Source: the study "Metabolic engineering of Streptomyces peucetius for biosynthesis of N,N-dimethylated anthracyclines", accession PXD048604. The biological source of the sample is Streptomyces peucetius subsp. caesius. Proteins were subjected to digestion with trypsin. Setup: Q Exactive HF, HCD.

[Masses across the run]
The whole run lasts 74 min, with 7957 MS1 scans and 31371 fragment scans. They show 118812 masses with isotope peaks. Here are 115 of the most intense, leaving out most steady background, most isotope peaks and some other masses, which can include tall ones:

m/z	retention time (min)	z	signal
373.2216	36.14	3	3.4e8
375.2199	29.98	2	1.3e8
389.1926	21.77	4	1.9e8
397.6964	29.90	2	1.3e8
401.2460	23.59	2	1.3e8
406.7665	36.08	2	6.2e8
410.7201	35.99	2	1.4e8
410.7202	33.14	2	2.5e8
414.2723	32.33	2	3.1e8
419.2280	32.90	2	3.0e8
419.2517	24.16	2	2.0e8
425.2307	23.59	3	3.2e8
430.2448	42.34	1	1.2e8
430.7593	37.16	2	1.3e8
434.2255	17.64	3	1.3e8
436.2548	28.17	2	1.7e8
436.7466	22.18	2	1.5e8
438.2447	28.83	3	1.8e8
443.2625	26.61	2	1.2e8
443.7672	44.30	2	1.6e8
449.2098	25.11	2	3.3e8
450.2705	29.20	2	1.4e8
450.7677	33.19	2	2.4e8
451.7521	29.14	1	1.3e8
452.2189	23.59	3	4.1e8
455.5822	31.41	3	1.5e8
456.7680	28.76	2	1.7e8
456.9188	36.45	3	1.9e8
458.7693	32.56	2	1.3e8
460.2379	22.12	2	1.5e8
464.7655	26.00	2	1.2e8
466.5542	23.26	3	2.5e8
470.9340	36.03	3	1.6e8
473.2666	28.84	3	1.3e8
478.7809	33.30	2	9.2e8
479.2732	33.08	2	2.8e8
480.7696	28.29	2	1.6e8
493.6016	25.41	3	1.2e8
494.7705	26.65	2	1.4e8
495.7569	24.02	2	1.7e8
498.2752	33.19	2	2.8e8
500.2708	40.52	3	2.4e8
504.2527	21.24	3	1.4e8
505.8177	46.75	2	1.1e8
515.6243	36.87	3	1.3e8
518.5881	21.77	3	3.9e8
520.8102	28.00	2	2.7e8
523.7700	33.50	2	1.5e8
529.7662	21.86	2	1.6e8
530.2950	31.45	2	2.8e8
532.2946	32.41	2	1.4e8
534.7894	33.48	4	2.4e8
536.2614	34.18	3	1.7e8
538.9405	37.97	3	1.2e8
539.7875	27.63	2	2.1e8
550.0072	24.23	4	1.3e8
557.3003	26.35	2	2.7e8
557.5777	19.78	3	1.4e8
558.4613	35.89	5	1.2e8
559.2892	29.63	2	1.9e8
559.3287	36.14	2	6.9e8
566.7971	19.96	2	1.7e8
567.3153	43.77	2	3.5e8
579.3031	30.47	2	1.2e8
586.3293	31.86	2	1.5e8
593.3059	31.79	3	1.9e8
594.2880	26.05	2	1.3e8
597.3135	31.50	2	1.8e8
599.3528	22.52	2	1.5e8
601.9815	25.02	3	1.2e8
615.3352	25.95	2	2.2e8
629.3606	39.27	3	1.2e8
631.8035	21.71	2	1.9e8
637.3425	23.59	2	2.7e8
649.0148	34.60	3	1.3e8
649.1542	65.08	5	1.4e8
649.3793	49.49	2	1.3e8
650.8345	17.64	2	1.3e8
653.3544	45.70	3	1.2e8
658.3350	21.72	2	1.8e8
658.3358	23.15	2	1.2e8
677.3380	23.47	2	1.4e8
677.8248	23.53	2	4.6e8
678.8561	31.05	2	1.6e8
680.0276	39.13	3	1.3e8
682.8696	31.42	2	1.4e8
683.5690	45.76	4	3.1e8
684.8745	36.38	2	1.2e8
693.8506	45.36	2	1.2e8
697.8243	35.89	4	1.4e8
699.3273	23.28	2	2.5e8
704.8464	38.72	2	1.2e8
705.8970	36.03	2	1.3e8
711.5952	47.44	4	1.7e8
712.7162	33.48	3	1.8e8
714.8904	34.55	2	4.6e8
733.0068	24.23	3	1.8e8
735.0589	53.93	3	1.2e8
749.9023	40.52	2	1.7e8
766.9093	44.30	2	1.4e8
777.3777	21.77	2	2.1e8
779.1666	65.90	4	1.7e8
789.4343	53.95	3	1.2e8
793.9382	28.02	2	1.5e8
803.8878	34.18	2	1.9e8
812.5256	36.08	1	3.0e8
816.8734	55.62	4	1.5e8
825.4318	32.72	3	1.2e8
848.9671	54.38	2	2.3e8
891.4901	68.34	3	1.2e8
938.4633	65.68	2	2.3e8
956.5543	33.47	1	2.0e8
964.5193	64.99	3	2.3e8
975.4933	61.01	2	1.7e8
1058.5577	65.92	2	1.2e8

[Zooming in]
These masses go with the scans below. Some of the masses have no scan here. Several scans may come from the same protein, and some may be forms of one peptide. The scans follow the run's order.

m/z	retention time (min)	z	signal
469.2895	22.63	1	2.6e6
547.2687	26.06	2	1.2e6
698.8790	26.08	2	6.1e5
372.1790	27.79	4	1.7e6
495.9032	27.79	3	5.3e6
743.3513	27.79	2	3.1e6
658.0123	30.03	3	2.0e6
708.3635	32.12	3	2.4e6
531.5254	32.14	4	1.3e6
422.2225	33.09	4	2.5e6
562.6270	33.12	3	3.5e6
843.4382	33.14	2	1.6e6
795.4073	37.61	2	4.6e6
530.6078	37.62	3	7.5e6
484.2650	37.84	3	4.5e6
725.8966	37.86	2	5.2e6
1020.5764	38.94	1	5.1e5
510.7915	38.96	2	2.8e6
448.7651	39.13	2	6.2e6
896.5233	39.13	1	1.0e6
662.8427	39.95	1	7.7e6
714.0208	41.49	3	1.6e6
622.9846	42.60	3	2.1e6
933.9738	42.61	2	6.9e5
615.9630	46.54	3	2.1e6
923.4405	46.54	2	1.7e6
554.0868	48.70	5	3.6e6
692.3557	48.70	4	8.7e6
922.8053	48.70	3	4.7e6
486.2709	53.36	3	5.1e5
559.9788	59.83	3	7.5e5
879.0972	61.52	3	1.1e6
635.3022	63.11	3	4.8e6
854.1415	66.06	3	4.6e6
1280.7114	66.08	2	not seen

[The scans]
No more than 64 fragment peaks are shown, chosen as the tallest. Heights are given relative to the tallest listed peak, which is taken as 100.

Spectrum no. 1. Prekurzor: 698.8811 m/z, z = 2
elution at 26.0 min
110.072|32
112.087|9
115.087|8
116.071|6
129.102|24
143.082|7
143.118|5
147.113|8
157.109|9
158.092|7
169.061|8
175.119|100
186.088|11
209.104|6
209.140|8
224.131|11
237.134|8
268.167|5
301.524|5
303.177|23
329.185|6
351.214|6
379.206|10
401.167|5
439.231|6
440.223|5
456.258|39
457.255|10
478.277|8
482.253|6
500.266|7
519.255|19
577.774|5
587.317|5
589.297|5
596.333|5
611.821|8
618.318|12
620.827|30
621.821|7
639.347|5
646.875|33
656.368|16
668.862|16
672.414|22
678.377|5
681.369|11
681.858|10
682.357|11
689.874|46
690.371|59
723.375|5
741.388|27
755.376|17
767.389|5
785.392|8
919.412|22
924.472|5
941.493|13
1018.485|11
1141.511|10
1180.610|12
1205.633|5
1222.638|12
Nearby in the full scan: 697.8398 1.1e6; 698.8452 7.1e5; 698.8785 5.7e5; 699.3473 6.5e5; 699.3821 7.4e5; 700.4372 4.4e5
Sequence: RLADGVEPPMRR [60%]
Ion assignments: 175.12 = y1 | 656.37 = y5 | 941.49 = y8 | 620.83 = y11(2+) | 456.26 = b4 | 741.39 = b7 | 1222.64 = b11 | 611.82 = b11(2+) | 157.11 = y1-H2O | 158.09 = y1-NH3 | 639.35 = y5-NH3 | 767.39 = y6-H2O | 924.47 = y8-NH3 | 439.23 = b4-NH3 | 723.38 = b7-H2O | 689.87 = precursor-H2O(2+) | 690.37 = precursor-NH3(2+) | 401.17 = internal DGVE | 482.25 = internal PPMR | 112.09 = immonium R-NH3
Probable co-eluting peptide: GLAHVVADTDDGAR, charge 2, m/z 698.85; its peaks: 303.18 = y3 | 379.21 = b4 | 478.28 = b5 | 919.41 = y9 | 1018.49 = y10

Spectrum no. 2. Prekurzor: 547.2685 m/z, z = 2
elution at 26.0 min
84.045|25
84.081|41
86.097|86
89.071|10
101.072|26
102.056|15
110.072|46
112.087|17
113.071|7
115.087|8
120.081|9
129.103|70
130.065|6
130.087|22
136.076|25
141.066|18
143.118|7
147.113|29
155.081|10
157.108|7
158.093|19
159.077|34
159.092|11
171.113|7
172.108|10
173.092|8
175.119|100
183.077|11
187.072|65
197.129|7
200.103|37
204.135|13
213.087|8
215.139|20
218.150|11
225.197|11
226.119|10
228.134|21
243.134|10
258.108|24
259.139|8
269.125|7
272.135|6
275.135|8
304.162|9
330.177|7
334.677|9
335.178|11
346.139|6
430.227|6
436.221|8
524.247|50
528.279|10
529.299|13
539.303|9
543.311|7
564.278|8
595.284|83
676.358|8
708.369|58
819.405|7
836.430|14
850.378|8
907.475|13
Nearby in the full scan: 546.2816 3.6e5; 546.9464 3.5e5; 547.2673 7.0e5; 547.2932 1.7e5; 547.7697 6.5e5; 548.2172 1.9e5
Sequence: GEAQLAGYER [99%]
Ion assignments: 175.12 = y1 | 304.16 = y2 | 524.25 = y4 | 595.28 = y5 | 708.37 = y6 | 836.43 = y7 | 187.07 = b2 | 258.11 = b3 | 157.11 = y1-H2O | 158.09 = y1-NH3 | 819.41 = y7-NH3 | 159.08 = a2 | 172.11 = internal AQ-CO | 200.10 = internal AQ | 84.05 = immonium E-H2O | 86.10 = immonium L/I | 101.07 = immonium Q | 102.06 = immonium E | 112.09 = immonium R-NH3 | 136.08 = immonium Y

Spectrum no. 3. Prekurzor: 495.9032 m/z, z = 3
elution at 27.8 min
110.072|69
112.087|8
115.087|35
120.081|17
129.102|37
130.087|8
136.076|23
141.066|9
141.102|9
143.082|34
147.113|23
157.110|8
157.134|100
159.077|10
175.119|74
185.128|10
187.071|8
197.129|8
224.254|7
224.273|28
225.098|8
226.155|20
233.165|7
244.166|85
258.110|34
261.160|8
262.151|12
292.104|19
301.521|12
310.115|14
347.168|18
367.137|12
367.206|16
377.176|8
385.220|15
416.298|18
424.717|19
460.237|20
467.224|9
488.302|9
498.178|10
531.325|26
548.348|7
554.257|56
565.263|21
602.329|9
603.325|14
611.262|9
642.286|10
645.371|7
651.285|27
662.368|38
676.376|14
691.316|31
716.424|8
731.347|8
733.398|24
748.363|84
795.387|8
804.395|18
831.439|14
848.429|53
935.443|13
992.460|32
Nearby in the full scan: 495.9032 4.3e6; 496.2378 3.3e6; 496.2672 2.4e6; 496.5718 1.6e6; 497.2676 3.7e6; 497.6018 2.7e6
Sequence: AIGDHGMLHSYER [99%]
Ion assignments: 175.12 = y1 | 467.22 = y3 | 554.26 = y4 | 691.32 = y5 | 804.40 = y6 | 935.44 = y7 | 992.46 = y8 | 565.26 = y9(2+) | 651.29 = y11(2+) | 185.13 = b2 | 795.39 = b8 | 157.11 = y1-H2O | 642.29 = y11-H2O(2+) | 157.13 = a2 | 310.12 = internal GDH | 367.14 = internal GDHG | 110.07 = immonium H | 112.09 = immonium R-NH3 | 136.08 = immonium Y

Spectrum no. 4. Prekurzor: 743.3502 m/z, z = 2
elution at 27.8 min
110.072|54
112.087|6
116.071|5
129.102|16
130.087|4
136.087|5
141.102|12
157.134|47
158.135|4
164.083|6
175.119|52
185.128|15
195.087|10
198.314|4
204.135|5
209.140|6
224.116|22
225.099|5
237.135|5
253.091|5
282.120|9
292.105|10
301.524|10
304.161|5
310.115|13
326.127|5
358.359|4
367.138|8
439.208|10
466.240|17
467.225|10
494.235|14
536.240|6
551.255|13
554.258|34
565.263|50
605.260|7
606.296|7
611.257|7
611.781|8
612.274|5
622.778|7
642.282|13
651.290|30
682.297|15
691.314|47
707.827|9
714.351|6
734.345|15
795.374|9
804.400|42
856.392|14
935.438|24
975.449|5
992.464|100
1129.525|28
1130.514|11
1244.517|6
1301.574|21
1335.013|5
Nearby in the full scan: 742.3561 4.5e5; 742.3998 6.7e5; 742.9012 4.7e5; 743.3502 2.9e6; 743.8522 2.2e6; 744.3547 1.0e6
The same neutral mass as scan 3, at another charge and at about the same time. The peaks in common include scan 3's y3, y4, y5, y6, y7, y8, y9(2+) and y11(2+).
Sequence: AIGDHGMLHSYER [99%]
Ion assignments: 175.12 = y1 | 304.16 = y2 | 467.23 = y3 | 554.26 = y4 | 691.31 = y5 | 804.40 = y6 | 935.44 = y7 | 992.46 = y8 | 1129.53 = y9 | 565.26 = y9(2+) | 622.78 = y10(2+) | 1301.57 = y11 | 651.29 = y11(2+) | 707.83 = y12(2+) | 185.13 = b2 | 494.24 = b5 | 551.26 = b6 | 682.30 = b7 | 795.37 = b8 | 536.24 = y4-H2O | 975.45 = y8-NH3 | 642.28 = y11-H2O(2+) | 157.13 = a2 | 466.24 = a5 | 734.35 = precursor-H2O(2+) | 195.09 = internal HG | 225.10 = internal HS | 253.09 = internal DH | 310.12 = internal GDH | 326.13 = internal HGM | 367.14 = internal GDHG | 439.21 = internal HGML | 110.07 = immonium H | 112.09 = immonium R-NH3 | 158.14 = a2 M+1

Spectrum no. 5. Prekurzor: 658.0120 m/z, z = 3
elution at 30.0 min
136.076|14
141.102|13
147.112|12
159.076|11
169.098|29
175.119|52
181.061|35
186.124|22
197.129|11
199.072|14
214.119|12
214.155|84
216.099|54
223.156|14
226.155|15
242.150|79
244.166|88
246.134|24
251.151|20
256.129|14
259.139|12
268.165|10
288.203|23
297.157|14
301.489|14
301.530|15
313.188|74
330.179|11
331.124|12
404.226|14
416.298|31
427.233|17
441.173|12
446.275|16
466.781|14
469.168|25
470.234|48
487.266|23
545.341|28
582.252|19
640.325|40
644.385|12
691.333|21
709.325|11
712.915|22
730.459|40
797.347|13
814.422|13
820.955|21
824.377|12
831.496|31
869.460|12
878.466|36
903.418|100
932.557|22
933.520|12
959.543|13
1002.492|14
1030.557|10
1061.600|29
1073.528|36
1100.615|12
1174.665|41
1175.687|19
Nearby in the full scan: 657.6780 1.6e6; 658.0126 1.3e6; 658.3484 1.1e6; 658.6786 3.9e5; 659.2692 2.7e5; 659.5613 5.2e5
Sequence: SQDSEHLLETTGKELRK selected as M+1 [99%]
Ion assignments: 147.11 = y1 | 416.30 = y3 | 545.34 = y4 | 730.46 = y6 | 831.50 = y7 | 932.56 = y8 | 466.78 = y8(2+) | 1061.60 = y9 | 1174.67 = y10 | 644.39 = y11(2+) | 712.92 = y12(2+) | 820.96 = y14(2+) | 878.47 = y15(2+) | 216.10 = b2 | 331.12 = b3 | 797.35 = b7 | 869.46 = y15-H2O(2+) | 199.07 = b2-NH3 | 469.17 = internal DSEH

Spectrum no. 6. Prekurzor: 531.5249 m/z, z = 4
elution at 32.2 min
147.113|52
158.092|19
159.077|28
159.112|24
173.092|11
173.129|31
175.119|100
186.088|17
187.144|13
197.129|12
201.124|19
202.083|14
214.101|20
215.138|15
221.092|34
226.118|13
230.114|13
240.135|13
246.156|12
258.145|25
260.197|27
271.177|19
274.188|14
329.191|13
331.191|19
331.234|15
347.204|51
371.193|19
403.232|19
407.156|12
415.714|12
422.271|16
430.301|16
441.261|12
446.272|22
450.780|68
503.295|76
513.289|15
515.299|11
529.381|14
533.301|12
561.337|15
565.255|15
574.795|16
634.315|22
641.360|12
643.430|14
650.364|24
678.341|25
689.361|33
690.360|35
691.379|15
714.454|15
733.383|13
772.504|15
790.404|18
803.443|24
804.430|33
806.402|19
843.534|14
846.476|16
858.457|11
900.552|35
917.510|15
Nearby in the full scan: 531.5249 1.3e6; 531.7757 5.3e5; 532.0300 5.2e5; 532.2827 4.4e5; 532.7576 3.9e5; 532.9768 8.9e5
Sequence: VTGAELKDRTDGTEFGVTAR [90%]
Ion assignments: 175.12 = y1 | 246.16 = y2 | 347.20 = y3 | 446.27 = y4 | 503.30 = y5 | 650.36 = y6 | 201.12 = b2 | 258.15 = b3 | 158.09 = y1-NH3 | 329.19 = y3-H2O | 240.14 = b3-H2O | 173.13 = a2 | 230.11 = internal TGA | 371.19 = internal GAEL

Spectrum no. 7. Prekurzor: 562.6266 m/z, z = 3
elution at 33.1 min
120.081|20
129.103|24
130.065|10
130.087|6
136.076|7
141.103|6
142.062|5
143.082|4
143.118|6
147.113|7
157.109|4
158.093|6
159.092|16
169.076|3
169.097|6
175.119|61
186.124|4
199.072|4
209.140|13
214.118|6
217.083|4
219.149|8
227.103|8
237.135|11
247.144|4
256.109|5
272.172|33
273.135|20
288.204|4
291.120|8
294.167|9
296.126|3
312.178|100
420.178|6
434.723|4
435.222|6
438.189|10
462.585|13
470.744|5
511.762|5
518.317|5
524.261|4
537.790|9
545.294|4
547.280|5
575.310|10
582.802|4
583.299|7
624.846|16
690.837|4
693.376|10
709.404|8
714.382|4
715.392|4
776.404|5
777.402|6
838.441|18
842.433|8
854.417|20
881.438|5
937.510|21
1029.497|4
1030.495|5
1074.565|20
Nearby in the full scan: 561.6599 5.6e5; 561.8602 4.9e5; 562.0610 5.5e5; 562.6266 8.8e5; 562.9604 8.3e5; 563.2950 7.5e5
Sequence: NWHVEGLAVRPDHR [90%]
Ion assignments: 175.12 = y1 | 312.18 = y2 | 524.26 = y4 | 575.31 = y10(2+) | 624.85 = y11(2+) | 693.38 = y12(2+) | 462.59 = y12(3+) | 438.19 = b3 | 157.11 = y1-H2O | 158.09 = y1-NH3 | 294.17 = y2-H2O | 777.40 = y13-H2O(2+) | 420.18 = b3-H2O | 273.14 = a2 | 159.09 = immonium W

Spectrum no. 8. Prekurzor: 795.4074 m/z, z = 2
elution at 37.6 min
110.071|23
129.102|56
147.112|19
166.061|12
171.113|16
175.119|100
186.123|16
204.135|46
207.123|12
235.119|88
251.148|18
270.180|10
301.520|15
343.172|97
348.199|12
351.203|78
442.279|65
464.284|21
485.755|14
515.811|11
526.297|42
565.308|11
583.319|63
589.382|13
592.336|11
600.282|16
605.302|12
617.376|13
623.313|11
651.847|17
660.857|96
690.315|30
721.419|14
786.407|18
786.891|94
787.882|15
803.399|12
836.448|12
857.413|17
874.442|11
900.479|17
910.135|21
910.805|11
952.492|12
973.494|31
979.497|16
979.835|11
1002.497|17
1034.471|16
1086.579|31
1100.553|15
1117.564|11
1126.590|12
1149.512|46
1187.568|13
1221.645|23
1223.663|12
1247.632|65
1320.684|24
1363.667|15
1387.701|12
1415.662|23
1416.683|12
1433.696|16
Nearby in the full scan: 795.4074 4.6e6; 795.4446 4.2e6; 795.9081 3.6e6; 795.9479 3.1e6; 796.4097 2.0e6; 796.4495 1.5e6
Sequence: RADFAEIAQANVER [99%]
Ion assignments: 175.12 = y1 | 900.48 = y8 | 1100.55 = y10 | 1247.63 = y11 | 1433.70 = y13 | 343.17 = b3 | 690.32 = b6 | 803.40 = b7 | 874.44 = b8 | 1002.50 = b9 | 1187.57 = b11 | 1416.68 = y13-NH3 | 857.41 = b8-NH3 | 786.41 = precursor-H2O(2+) | 786.89 = precursor-NH3(2+)
Probable co-eluting peptide: IGVPHLHDEKIFGK, charge 2, m/z 795.45; its peaks: 147.11 = y1 | 171.11 = b2 | 204.14 = y2 | 270.18 = b3 | 351.20 = y3 | 464.28 = y4 | 617.38 = b6 | 721.42 = y6 | 836.45 = y7 | 1126.59 = b10

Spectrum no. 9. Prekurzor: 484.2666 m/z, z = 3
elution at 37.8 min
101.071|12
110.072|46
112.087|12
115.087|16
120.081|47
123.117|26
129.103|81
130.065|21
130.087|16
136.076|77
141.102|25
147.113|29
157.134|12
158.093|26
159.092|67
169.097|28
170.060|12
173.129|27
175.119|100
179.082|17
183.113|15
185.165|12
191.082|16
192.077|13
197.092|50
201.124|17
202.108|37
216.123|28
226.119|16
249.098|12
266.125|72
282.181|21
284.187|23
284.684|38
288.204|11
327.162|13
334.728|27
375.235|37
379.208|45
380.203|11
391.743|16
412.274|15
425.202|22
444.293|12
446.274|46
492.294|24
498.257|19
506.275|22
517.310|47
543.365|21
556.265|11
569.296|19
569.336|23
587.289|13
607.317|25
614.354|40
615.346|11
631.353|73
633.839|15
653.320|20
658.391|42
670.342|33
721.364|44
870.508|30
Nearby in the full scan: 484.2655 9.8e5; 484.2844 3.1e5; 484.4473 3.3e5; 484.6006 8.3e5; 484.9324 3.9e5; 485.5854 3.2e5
Sequence: [Carbamidomethyl]-AHLLDNVNAASLR [60%]; alternatively AH[Carbamidomethyl]LLDNVNAASLR [15%]
Ion assignments, assuming the first: 175.12 = y1 | 288.20 = y2 | 375.24 = y3 | 446.27 = y4 | 517.31 = y5 | 631.35 = y6 | 266.13 = b2 | 379.21 = b3 | 492.29 = b4 | 607.32 = b5 | 721.36 = b6 | 158.09 = y1-NH3 | 101.07 = a1 | 110.07 = immonium H | 112.09 = immonium R-NH3

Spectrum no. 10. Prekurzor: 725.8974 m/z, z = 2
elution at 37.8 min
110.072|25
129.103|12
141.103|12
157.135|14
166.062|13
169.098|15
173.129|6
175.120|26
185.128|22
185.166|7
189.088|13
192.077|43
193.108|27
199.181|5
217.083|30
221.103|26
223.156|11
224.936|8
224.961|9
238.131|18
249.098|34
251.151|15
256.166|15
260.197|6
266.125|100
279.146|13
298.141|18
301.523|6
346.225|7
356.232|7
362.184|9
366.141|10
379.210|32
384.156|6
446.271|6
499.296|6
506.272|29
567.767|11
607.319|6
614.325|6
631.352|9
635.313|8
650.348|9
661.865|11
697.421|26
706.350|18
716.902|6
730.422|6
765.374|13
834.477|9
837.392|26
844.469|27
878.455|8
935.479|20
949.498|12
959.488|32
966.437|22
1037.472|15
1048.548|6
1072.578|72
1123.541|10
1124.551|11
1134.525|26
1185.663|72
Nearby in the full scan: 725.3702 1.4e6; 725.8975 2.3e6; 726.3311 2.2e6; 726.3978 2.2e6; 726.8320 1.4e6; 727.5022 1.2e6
Sequence: [Carbamidomethyl]-AHLLDNVNAASLR [80%]; alternatively AH[Carbamidomethyl]LLDNVNAASLR [5%]
Ion assignments, assuming the first: 175.12 = y1 | 446.27 = y4 | 631.35 = y6 | 730.42 = y7 | 844.47 = y8 | 959.49 = y9 | 1072.58 = y10 | 1185.66 = y11 | 661.87 = y12(2+) | 266.13 = b2 | 379.21 = b3 | 607.32 = b5 | 499.30 = y5-H2O | 614.33 = y6-NH3 | 238.13 = a2 | 110.07 = immonium H

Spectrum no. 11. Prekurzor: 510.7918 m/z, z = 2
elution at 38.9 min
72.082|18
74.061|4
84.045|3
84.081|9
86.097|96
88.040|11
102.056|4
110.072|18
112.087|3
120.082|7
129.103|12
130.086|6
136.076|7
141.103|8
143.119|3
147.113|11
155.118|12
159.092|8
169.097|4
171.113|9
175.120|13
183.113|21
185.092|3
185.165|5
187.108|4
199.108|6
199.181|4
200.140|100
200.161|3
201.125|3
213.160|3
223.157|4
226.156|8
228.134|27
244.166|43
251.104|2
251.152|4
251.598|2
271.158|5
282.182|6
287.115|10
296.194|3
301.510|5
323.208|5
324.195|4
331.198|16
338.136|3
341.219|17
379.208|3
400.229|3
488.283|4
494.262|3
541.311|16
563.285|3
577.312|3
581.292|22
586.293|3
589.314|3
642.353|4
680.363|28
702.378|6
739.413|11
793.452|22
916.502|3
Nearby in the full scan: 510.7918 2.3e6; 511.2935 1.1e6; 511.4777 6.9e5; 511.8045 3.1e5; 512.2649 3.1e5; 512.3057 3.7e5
Sequence: NLLVSYSPK [99%]
Ion assignments: 147.11 = y1 | 244.17 = y2 | 331.20 = y3 | 494.26 = y4 | 581.29 = y5 | 680.36 = y6 | 793.45 = y7 | 228.13 = b2 | 341.22 = b3 | 129.10 = y1-H2O | 130.09 = y1-NH3 | 226.16 = y2-H2O | 563.29 = y5-H2O | 323.21 = b3-H2O | 324.20 = b3-NH3 | 200.14 = a2 | 169.10 = internal VS-H2O | 185.09 = internal SP | 185.17 = internal LV-CO | 187.11 = internal VS | 213.16 = internal LV | 251.10 = internal SY | 338.14 = internal SYS | 72.08 = immonium V | 84.08 = immonium K-NH3 | 86.10 = immonium L/I | 136.08 = immonium Y

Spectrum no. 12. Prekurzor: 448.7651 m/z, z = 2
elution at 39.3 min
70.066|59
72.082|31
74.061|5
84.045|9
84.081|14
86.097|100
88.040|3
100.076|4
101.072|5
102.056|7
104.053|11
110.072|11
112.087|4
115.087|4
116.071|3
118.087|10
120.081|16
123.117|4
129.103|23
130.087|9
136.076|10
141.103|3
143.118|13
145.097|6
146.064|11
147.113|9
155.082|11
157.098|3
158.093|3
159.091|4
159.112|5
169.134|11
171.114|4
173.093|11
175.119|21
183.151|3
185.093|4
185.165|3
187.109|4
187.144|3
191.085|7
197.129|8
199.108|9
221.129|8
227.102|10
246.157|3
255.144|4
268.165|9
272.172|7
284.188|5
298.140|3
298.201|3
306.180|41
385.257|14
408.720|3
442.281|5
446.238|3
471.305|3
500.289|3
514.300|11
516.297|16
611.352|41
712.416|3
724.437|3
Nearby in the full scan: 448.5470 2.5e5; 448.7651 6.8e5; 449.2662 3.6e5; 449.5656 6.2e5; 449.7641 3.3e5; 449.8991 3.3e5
Sequence: ATLPELPR [99%]
Ion assignments: 175.12 = y1 | 272.17 = y2 | 385.26 = y3 | 514.30 = y4 | 611.35 = y5 | 306.18 = y5(2+) | 724.44 = y6 | 173.09 = b2 | 158.09 = y1-NH3 | 255.14 = y2-NH3 | 155.08 = b2-H2O | 268.17 = b3-H2O | 145.10 = a2 | 199.11 = internal PE-CO | 227.10 = internal PE | 70.07 = immonium P | 74.06 = immonium T | 84.05 = immonium E-H2O | 86.10 = immonium L/I | 102.06 = immonium E | 112.09 = immonium R-NH3

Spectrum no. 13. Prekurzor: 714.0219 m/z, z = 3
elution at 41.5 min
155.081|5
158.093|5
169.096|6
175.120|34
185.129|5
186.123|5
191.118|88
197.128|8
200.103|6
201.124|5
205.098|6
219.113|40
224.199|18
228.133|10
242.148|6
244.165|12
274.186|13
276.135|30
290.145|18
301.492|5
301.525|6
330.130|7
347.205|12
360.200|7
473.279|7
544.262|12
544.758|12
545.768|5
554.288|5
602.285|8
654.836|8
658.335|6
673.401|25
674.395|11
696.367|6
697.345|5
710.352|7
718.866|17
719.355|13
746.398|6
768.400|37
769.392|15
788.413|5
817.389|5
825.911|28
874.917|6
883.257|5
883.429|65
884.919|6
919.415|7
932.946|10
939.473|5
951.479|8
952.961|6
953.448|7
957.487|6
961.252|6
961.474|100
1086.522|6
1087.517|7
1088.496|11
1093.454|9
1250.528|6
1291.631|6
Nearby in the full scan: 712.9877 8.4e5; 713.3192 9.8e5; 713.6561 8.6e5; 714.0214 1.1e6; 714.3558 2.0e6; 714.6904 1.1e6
Sequence: AFGVDDVQNSRYDTVIQGR [99%]
Ion assignments: 175.12 = y1 | 360.20 = y3 | 473.28 = y4 | 673.40 = y6 | 951.48 = y8 | 654.84 = y11(2+) | 718.87 = y12(2+) | 768.40 = y13(2+) | 825.91 = y14(2+) | 883.43 = y15(2+) | 932.95 = y16(2+) | 961.47 = y17(2+) | 219.11 = b2 | 276.14 = b3 | 158.09 = y1-NH3 | 1291.63 = y11-NH3 | 710.35 = y12-NH3(2+) | 817.39 = y14-NH3(2+) | 874.92 = y15-NH3(2+) | 952.96 = y17-NH3(2+) | 191.12 = a2 | 201.12 = internal TV | 205.10 = internal FG | 228.13 = internal VQ | 242.15 = internal IQ | 330.13 = internal VDD

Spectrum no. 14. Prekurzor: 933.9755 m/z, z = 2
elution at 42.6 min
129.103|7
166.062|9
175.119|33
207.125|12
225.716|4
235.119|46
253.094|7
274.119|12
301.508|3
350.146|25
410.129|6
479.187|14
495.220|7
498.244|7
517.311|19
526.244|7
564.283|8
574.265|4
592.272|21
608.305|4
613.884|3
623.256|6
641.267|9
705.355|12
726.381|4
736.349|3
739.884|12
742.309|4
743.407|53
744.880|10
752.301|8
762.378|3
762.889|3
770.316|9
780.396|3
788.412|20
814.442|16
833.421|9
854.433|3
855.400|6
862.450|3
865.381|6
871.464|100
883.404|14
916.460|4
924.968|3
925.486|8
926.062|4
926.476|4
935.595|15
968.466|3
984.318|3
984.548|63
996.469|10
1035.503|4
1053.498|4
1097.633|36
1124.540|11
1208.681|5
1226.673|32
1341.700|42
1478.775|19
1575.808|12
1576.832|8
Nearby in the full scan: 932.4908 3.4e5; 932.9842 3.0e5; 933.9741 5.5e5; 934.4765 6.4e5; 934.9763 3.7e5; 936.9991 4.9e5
Sequence: GSFPHDELIGAPEGSVVR [99%]
Ion assignments: 175.12 = y1 | 517.31 = y5 | 743.41 = y7 | 814.44 = y8 | 871.46 = y9 | 984.55 = y10 | 1097.63 = y11 | 1226.67 = y12 | 1341.70 = y13 | 1478.78 = y14 | 739.88 = y14(2+) | 1575.81 = y15 | 788.41 = y15(2+) | 526.24 = b5 | 641.27 = b6 | 770.32 = b7 | 883.40 = b8 | 996.47 = b9 | 1053.50 = b10 | 1124.54 = b11 | 726.38 = y7-NH3 | 854.43 = y9-NH3 | 1208.68 = y12-H2O | 274.12 = b3-H2O | 623.26 = b6-H2O | 752.30 = b7-H2O | 865.38 = b8-H2O | 1035.50 = b10-H2O | 498.24 = a5 | 855.40 = a8 | 924.97 = precursor-H2O(2+) | 207.13 = internal PH-CO | 235.12 = internal PH | 253.09 = internal HD | 350.15 = internal PHD | 479.19 = internal PHDE | 495.22 = internal HDEL | 592.27 = internal PHDEL | 705.36 = internal PHDELI

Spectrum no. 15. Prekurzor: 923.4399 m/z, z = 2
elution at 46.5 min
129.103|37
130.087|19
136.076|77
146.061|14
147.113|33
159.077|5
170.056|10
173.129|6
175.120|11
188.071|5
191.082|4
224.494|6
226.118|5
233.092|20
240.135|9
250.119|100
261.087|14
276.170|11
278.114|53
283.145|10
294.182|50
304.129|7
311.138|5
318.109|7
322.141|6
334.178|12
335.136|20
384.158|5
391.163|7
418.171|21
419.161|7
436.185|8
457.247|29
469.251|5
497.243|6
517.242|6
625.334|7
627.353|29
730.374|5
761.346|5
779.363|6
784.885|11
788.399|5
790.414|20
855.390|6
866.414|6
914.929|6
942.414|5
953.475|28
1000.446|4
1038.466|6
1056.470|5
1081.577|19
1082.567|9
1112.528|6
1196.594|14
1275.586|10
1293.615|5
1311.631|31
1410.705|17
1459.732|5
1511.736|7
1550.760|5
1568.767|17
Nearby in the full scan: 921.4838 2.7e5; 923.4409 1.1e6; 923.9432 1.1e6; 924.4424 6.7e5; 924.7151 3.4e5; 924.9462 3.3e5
Sequence: NYGTVDDKYYGLYFK [99%]
Ion assignments: 147.11 = y1 | 294.18 = y2 | 457.25 = y3 | 627.35 = y5 | 790.41 = y6 | 953.48 = y7 | 1081.58 = y8 | 1196.59 = y9 | 1311.63 = y10 | 1410.71 = y11 | 1511.74 = y12 | 1568.77 = y13 | 784.89 = y13(2+) | 866.41 = y14(2+) | 278.11 = b2 | 335.14 = b3 | 436.19 = b4 | 1056.47 = b9 | 129.10 = y1-H2O | 130.09 = y1-NH3 | 276.17 = y2-H2O | 1293.62 = y10-H2O | 1550.76 = y13-H2O | 261.09 = b2-NH3 | 318.11 = b3-NH3 | 418.17 = b4-H2O | 419.16 = b4-NH3 | 517.24 = b5-H2O | 1038.47 = b9-H2O | 250.12 = a2 | 914.93 = precursor-NH3(2+) | 159.08 = internal GT | 283.15 = internal YF-CO | 304.13 = internal YGT-H2O | 311.14 = internal YF | 322.14 = internal YGT | 334.18 = internal YGL | 384.16 = internal YYG | 497.24 = internal YYGL | 136.08 = immonium Y

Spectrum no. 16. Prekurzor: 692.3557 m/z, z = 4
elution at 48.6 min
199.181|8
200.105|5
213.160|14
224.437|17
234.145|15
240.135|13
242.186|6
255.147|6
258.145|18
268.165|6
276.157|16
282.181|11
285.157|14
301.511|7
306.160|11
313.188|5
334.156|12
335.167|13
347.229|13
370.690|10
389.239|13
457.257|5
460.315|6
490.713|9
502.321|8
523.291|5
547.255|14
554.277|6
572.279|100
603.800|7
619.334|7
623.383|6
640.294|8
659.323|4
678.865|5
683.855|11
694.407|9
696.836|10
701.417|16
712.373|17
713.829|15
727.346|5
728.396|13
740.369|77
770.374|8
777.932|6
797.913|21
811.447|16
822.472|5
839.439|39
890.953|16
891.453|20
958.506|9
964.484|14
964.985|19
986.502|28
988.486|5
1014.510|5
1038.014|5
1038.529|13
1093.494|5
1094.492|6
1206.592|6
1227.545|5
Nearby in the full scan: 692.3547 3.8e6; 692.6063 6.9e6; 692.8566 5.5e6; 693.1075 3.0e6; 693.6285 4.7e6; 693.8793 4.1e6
Sequence: ARATGDPAVFWLDEGRAHDAQLIEK [99%]
Ion assignments: 276.16 = y2 | 389.24 = y3 | 502.32 = y4 | 701.42 = y6 | 619.33 = y11(2+) | 683.86 = y12(2+) | 797.91 = y14(2+) | 890.95 = y15(2+) | 964.48 = y16(2+) | 457.26 = b5 | 572.28 = b6 | 335.17 = b7(2+) | 740.37 = b8 | 370.69 = b8(2+) | 839.44 = b9 | 986.50 = b10 | 258.15 = y2-H2O | 554.28 = b6-H2O | 712.37 = a8 | 811.45 = a9 | 958.51 = a10 | 200.11 = internal AQ | 268.17 = internal PAV | 306.16 = internal FW-CO | 313.19 = internal AQL | 334.16 = internal FW | 891.45 = y15(2+) M+1 | 964.99 = y16(2+) M+1

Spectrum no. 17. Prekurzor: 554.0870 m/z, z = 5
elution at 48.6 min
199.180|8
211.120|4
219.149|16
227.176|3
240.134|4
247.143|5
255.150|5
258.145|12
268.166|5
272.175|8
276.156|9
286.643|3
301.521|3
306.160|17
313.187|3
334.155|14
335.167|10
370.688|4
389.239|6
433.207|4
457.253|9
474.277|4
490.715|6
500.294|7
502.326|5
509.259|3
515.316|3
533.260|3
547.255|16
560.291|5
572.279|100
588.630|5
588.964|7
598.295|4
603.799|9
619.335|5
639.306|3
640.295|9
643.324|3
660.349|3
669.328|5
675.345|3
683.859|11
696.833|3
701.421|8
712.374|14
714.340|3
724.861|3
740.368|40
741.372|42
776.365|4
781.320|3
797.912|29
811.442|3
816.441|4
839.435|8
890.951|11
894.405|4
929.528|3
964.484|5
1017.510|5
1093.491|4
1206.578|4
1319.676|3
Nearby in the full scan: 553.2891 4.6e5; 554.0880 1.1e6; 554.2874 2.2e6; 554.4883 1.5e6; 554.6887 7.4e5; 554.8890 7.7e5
Same neutral mass as scan 16, at another charge and at about the same time. Shared peaks include scan 16's y3, y4, y6, y11(2+), y12(2+), y14(2+), y15(2+) and y16(2+).
Sequence: ARATGDPAVFWLDEGRAHDAQLIEK [99%]
Ion assignments: 276.16 = y2 | 389.24 = y3 | 502.33 = y4 | 701.42 = y6 | 816.44 = y7 | 619.34 = y11(2+) | 683.86 = y12(2+) | 741.37 = y13(2+) | 797.91 = y14(2+) | 890.95 = y15(2+) | 964.48 = y16(2+) | 643.32 = y16(3+) | 457.25 = b5 | 572.28 = b6 | 286.64 = b6(2+) | 669.33 = b7 | 335.17 = b7(2+) | 740.37 = b8 | 370.69 = b8(2+) | 839.44 = b9 | 258.15 = y2-H2O | 675.35 = y12-NH3(2+) | 211.12 = b2-NH3 | 712.37 = a8 | 811.44 = a9 | 199.18 = internal LI-CO | 219.15 = internal VF-CO | 227.18 = internal LI | 247.14 = internal VF | 268.17 = internal PAV | 306.16 = internal FW-CO | 313.19 = internal AQL | 334.16 = internal FW

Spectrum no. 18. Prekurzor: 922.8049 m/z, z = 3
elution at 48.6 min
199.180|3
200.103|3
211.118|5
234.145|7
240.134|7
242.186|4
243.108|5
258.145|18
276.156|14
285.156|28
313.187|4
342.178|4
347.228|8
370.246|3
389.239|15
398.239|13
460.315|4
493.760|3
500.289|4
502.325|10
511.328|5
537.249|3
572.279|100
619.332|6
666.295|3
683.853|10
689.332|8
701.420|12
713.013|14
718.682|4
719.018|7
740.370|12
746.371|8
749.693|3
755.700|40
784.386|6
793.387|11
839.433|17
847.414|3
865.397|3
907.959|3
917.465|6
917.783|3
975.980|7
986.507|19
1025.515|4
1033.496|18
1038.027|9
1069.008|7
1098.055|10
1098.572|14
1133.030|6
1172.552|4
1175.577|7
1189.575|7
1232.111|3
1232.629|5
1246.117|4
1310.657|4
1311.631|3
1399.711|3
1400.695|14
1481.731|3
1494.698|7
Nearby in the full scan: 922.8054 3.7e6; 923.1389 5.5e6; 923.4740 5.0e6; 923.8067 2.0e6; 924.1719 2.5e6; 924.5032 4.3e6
The same neutral mass as scan 16, in a different charge state and at about the same time. The peaks in common include scan 16's b9, b10, y2, y3, y4, y6, y11(2+) and y12(2+).
Sequence: ARATGDPAVFWLDEGRAHDAQLIEK [99%]
Ion assignments: 276.16 = y2 | 389.24 = y3 | 502.33 = y4 | 701.42 = y6 | 619.33 = y11(2+) | 683.85 = y12(2+) | 1481.73 = y13 | 1098.06 = y19(2+) | 572.28 = b6 | 740.37 = b8 | 839.43 = b9 | 986.51 = b10 | 493.76 = b10(2+) | 1400.70 = b13 | 975.98 = b18(2+) | 1033.50 = b19(2+) | 1069.01 = b20(2+) | 1133.03 = b21(2+) | 1189.58 = b22(2+) | 1246.12 = b23(2+) | 1310.66 = b24(2+) | 258.15 = y2-H2O | 1175.58 = y21-NH3(2+) | 211.12 = b2-NH3 | 200.10 = internal AQ | 313.19 = internal AQL

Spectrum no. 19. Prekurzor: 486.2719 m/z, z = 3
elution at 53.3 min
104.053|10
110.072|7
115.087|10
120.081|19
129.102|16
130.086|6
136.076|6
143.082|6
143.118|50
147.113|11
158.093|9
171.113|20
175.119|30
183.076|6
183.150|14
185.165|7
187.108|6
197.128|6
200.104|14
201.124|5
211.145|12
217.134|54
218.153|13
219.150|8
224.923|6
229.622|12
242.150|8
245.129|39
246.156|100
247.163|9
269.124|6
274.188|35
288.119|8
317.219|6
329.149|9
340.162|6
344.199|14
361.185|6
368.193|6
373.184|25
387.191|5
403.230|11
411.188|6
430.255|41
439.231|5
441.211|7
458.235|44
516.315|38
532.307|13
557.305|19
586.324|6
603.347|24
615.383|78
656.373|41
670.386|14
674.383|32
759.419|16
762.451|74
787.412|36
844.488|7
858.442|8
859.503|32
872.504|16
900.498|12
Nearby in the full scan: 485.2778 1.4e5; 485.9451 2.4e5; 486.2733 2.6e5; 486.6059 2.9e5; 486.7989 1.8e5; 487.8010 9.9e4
Sequence: RTDLIGMIVPDAR [99%]
Ion assignments: 175.12 = y1 | 246.16 = y2 | 361.19 = y3 | 458.24 = y4 | 229.62 = y4(2+) | 557.31 = y5 | 670.39 = y6 | 373.18 = b3 | 656.37 = b6 | 787.41 = b7 | 900.50 = b8 | 158.09 = y1-NH3 | 441.21 = y4-NH3 | 759.42 = a7 | 872.50 = a8 | 344.20 = internal MIV | 104.05 = immonium M
Probable co-eluting peptide: IPFVIEVR, charge 2, m/z 486.80; its peaks: 211.15 = b2 | 274.19 = y2 | 403.23 = y3 | 516.32 = y4 | 615.38 = y5 | 762.45 = y6 | 859.50 = y7

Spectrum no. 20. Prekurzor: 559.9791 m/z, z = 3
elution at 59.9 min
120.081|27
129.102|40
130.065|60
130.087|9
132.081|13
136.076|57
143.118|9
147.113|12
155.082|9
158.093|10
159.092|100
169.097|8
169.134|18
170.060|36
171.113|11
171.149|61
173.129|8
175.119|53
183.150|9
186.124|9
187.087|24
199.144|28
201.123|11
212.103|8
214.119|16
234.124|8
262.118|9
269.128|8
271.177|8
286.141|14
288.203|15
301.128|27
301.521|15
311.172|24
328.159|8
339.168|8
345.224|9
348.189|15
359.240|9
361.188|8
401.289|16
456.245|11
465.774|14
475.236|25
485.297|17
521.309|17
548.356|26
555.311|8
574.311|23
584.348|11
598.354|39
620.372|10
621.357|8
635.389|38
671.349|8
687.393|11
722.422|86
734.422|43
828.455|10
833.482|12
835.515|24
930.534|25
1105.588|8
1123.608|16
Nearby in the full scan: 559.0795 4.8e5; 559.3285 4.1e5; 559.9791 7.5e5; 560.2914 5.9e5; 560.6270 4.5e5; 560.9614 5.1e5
Sequence: VVEAGVGSGSLSSFLLR [99%]
Ion assignments: 175.12 = y1 | 288.20 = y2 | 401.29 = y3 | 548.36 = y4 | 635.39 = y5 | 722.42 = y6 | 835.52 = y7 | 1123.61 = y11 | 199.14 = b2 | 456.25 = b5 | 555.31 = b6 | 158.09 = y1-NH3 | 271.18 = y2-NH3 | 171.15 = a2 | 214.12 = internal GVG | 120.08 = immonium F

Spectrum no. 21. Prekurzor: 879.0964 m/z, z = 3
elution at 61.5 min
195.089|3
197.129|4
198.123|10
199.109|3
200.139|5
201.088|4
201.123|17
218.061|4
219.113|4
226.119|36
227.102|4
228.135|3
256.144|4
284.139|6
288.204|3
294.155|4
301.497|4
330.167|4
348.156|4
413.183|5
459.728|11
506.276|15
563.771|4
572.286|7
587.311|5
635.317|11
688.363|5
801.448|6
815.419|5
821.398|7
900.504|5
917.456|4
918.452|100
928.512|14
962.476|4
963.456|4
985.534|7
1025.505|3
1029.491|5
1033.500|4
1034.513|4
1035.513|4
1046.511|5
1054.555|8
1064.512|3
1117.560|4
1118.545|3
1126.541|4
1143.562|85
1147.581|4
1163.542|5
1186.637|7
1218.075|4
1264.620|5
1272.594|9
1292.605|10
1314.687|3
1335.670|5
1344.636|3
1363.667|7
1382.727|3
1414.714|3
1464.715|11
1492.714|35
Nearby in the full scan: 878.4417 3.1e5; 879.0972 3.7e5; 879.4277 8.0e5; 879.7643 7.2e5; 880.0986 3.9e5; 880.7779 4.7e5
Sequence: TVESIREIGC[Carbamidomethyl]FAEPQPWESMIR [99%]
Ion assignments: 288.20 = y2 | 506.28 = y4 | 635.32 = y5 | 821.40 = y6 | 918.45 = y7 | 459.73 = y7(2+) | 1046.51 = y8 | 1143.56 = y9 | 572.29 = y9(2+) | 1272.59 = y10 | 1218.08 = y20(2+) | 201.12 = b2 | 330.17 = b3 | 815.42 = b7 | 928.51 = b8 | 985.53 = b9 | 1363.67 = b12 | 1492.71 = b13 | 1029.49 = y8-NH3 | 1126.54 = y9-NH3 | 563.77 = y9-NH3(2+) | 1335.67 = a12 | 1464.72 = a13 | 198.12 = internal PQ-CO | 199.11 = internal EP-CO | 201.09 = internal AE | 218.06 = internal GC[Carbamidomethyl] | 219.11 = internal FA | 226.12 = internal PQ | 227.10 = internal EP | 256.14 = internal PW-CO | 284.14 = internal PW | 348.16 = internal FAE | 413.18 = internal PWE

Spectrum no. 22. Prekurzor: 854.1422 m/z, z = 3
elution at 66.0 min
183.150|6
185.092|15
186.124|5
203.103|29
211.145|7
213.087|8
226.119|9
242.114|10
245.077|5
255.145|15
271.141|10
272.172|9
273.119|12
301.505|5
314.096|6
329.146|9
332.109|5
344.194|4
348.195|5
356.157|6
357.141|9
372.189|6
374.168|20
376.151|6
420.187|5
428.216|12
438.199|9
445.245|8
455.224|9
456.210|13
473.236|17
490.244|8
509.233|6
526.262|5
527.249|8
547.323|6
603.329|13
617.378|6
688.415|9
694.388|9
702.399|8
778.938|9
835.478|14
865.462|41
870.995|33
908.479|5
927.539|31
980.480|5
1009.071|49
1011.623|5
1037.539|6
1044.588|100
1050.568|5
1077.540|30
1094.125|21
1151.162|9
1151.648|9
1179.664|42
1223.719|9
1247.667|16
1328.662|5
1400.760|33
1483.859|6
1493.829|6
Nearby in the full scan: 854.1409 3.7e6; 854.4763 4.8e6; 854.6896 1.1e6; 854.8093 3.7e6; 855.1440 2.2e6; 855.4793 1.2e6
Sequence: TTGNVAYLALRPLLPDYVLSMPR [99%]
Ion assignments: 272.17 = y2 | 490.24 = y4 | 603.33 = y5 | 702.40 = y6 | 865.46 = y7 | 980.48 = y8 | 1077.54 = y9 | 1400.76 = y12 | 778.94 = y13(2+) | 835.48 = y14(2+) | 871.00 = y15(2+) | 927.54 = y16(2+) | 1009.07 = y17(2+) | 1044.59 = y18(2+) | 1094.13 = y19(2+) | 1179.66 = y21(2+) | 203.10 = b2 | 374.17 = b4 | 473.24 = b5 | 1483.86 = b14 | 255.15 = y2-NH3 | 185.09 = b2-H2O | 242.11 = b3-H2O | 356.16 = b4-H2O | 357.14 = b4-NH3 | 455.22 = b5-H2O | 456.21 = b5-NH3 | 526.26 = b6-H2O | 527.25 = b6-NH3 | 183.15 = internal PL-CO | 211.15 = internal PL | 213.09 = internal PD | 271.14 = internal GNV | 273.12 = internal TGN | 348.20 = internal AYL | 372.19 = internal TGNV | 376.15 = internal PDY
Probable co-eluting peptide: AVDESIPQPERDVDKPFLMPIEDVFTITGR, charge 4, m/z 854.44; its peaks: 547.32 = y5 | 694.39 = y6 | 908.48 = y8 | 1247.67 = y11

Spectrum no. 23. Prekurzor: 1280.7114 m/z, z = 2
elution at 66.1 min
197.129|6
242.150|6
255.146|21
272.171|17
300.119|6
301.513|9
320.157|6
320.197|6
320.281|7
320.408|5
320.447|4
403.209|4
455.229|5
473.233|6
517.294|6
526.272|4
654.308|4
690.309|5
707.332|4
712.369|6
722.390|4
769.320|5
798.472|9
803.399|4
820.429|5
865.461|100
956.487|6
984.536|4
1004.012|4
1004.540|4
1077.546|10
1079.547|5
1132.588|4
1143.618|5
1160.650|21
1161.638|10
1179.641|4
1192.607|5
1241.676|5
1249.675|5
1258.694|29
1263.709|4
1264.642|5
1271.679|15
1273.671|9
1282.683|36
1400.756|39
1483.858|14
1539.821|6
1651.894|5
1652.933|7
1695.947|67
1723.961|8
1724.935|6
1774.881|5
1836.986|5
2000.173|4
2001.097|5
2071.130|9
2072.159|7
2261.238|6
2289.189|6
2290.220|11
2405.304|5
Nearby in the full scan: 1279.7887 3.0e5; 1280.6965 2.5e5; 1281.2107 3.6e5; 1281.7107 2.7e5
Same neutral mass as scan 22, in a different charge state and at about the same time. Shared peaks include that scan's b5, b14, y2, y7, y9, y12 and y21(2+).
Sequence: TTGNVAYLALRPLLPDYVLSMPR [99%]
Ion assignments: 272.17 = y2 | 403.21 = y3 | 865.46 = y7 | 1077.55 = y9 | 1400.76 = y12 | 1179.64 = y21(2+) | 473.23 = b5 | 707.33 = b7 | 820.43 = b8 | 1004.54 = b10 | 1160.65 = b11 | 1483.86 = b14 | 1695.95 = b16 | 2071.13 = b19 | 2289.19 = b21 | 255.15 = y2-NH3 | 1539.82 = y13-NH3 | 1652.93 = y14-NH3 | 1723.96 = y15-NH3 | 455.23 = b5-H2O | 526.27 = b6-H2O | 690.31 = b7-NH3 | 803.40 = b8-NH3 | 1143.62 = b11-NH3 | 2261.24 = a21 | 1271.68 = precursor-H2O(2+)

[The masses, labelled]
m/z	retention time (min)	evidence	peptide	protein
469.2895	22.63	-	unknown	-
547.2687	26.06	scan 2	GEAQLAGYER	-
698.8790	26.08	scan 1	RLADGVEPPMRR (uncertain)	tRNA (adenine(58)-N(1))-methyltransferase TrmI (A0ABY6I380), if the peptide is right
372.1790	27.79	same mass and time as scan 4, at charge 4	AIGDHGMLHSYER	tRNA (adenine(58)-N(1))-methyltransferase TrmI (A0ABY6I380)
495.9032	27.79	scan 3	AIGDHGMLHSYER	tRNA (adenine(58)-N(1))-methyltransferase TrmI (A0ABY6I380)
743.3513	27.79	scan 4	AIGDHGMLHSYER	tRNA (adenine(58)-N(1))-methyltransferase TrmI (A0ABY6I380)
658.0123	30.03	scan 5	SQDSEHLLETTGKELRK selected as M+1	-
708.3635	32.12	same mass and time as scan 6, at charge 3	VTGAELKDRTDGTEFGVTAR	-
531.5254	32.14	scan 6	VTGAELKDRTDGTEFGVTAR	-
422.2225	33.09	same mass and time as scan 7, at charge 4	NWHVEGLAVRPDHR	tRNA (adenine(58)-N(1))-methyltransferase TrmI (A0ABY6I380)
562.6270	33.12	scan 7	NWHVEGLAVRPDHR	tRNA (adenine(58)-N(1))-methyltransferase TrmI (A0ABY6I380)
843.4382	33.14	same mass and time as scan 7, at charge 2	NWHVEGLAVRPDHR	tRNA (adenine(58)-N(1))-methyltransferase TrmI (A0ABY6I380)
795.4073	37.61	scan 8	RADFAEIAQANVER	tRNA (adenine(58)-N(1))-methyltransferase TrmI (A0ABY6I380)
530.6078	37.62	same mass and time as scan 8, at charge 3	RADFAEIAQANVER	tRNA (adenine(58)-N(1))-methyltransferase TrmI (A0ABY6I380)
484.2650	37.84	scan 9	[Carbamidomethyl]-AHLLDNVNAASLR (uncertain)	-
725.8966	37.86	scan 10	[Carbamidomethyl]-AHLLDNVNAASLR (site uncertain)	-
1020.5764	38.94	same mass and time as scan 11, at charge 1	NLLVSYSPK	-
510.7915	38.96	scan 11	NLLVSYSPK	-
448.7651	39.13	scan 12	ATLPELPR	-
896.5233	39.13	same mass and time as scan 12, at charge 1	ATLPELPR	-
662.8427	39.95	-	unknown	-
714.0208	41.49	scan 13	AFGVDDVQNSRYDTVIQGR	-
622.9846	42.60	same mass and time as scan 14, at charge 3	GSFPHDELIGAPEGSVVR	tRNA (adenine(58)-N(1))-methyltransferase TrmI (A0ABY6I380)
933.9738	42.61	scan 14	GSFPHDELIGAPEGSVVR	tRNA (adenine(58)-N(1))-methyltransferase TrmI (A0ABY6I380)
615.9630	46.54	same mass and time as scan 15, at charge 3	NYGTVDDKYYGLYFK	-
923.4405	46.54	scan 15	NYGTVDDKYYGLYFK	-
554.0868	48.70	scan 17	ARATGDPAVFWLDEGRAHDAQLIEK	-
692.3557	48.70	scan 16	ARATGDPAVFWLDEGRAHDAQLIEK	-
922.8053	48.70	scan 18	ARATGDPAVFWLDEGRAHDAQLIEK	-
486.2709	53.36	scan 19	RTDLIGMIVPDAR	LacI family transcriptional regulator (A0ABY6I7P5)
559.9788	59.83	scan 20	VVEAGVGSGSLSSFLLR	tRNA (adenine(58)-N(1))-methyltransferase TrmI (A0ABY6I380)
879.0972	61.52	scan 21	TVESIREIGC[Carbamidomethyl]FAEPQPWESMIR	tRNA (adenine(58)-N(1))-methyltransferase TrmI (A0ABY6I380)
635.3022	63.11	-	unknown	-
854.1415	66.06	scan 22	TTGNVAYLALRPLLPDYVLSMPR	tRNA (adenine(58)-N(1))-methyltransferase TrmI (A0ABY6I380)
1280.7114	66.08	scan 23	TTGNVAYLALRPLLPDYVLSMPR	tRNA (adenine(58)-N(1))-methyltransferase TrmI (A0ABY6I380)

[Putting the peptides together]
- Scans 3, 4, 7, 8, 14, 20, 21, 22 and 23: 7 peptides of tRNA (adenine(58)-N(1))-methyltransferase TrmI (OGH68_06905, A0ABY6I380). These scans cover residues 45-85, 110-153 and 218-253 of its 295 residues. Scan 1 may belong here too.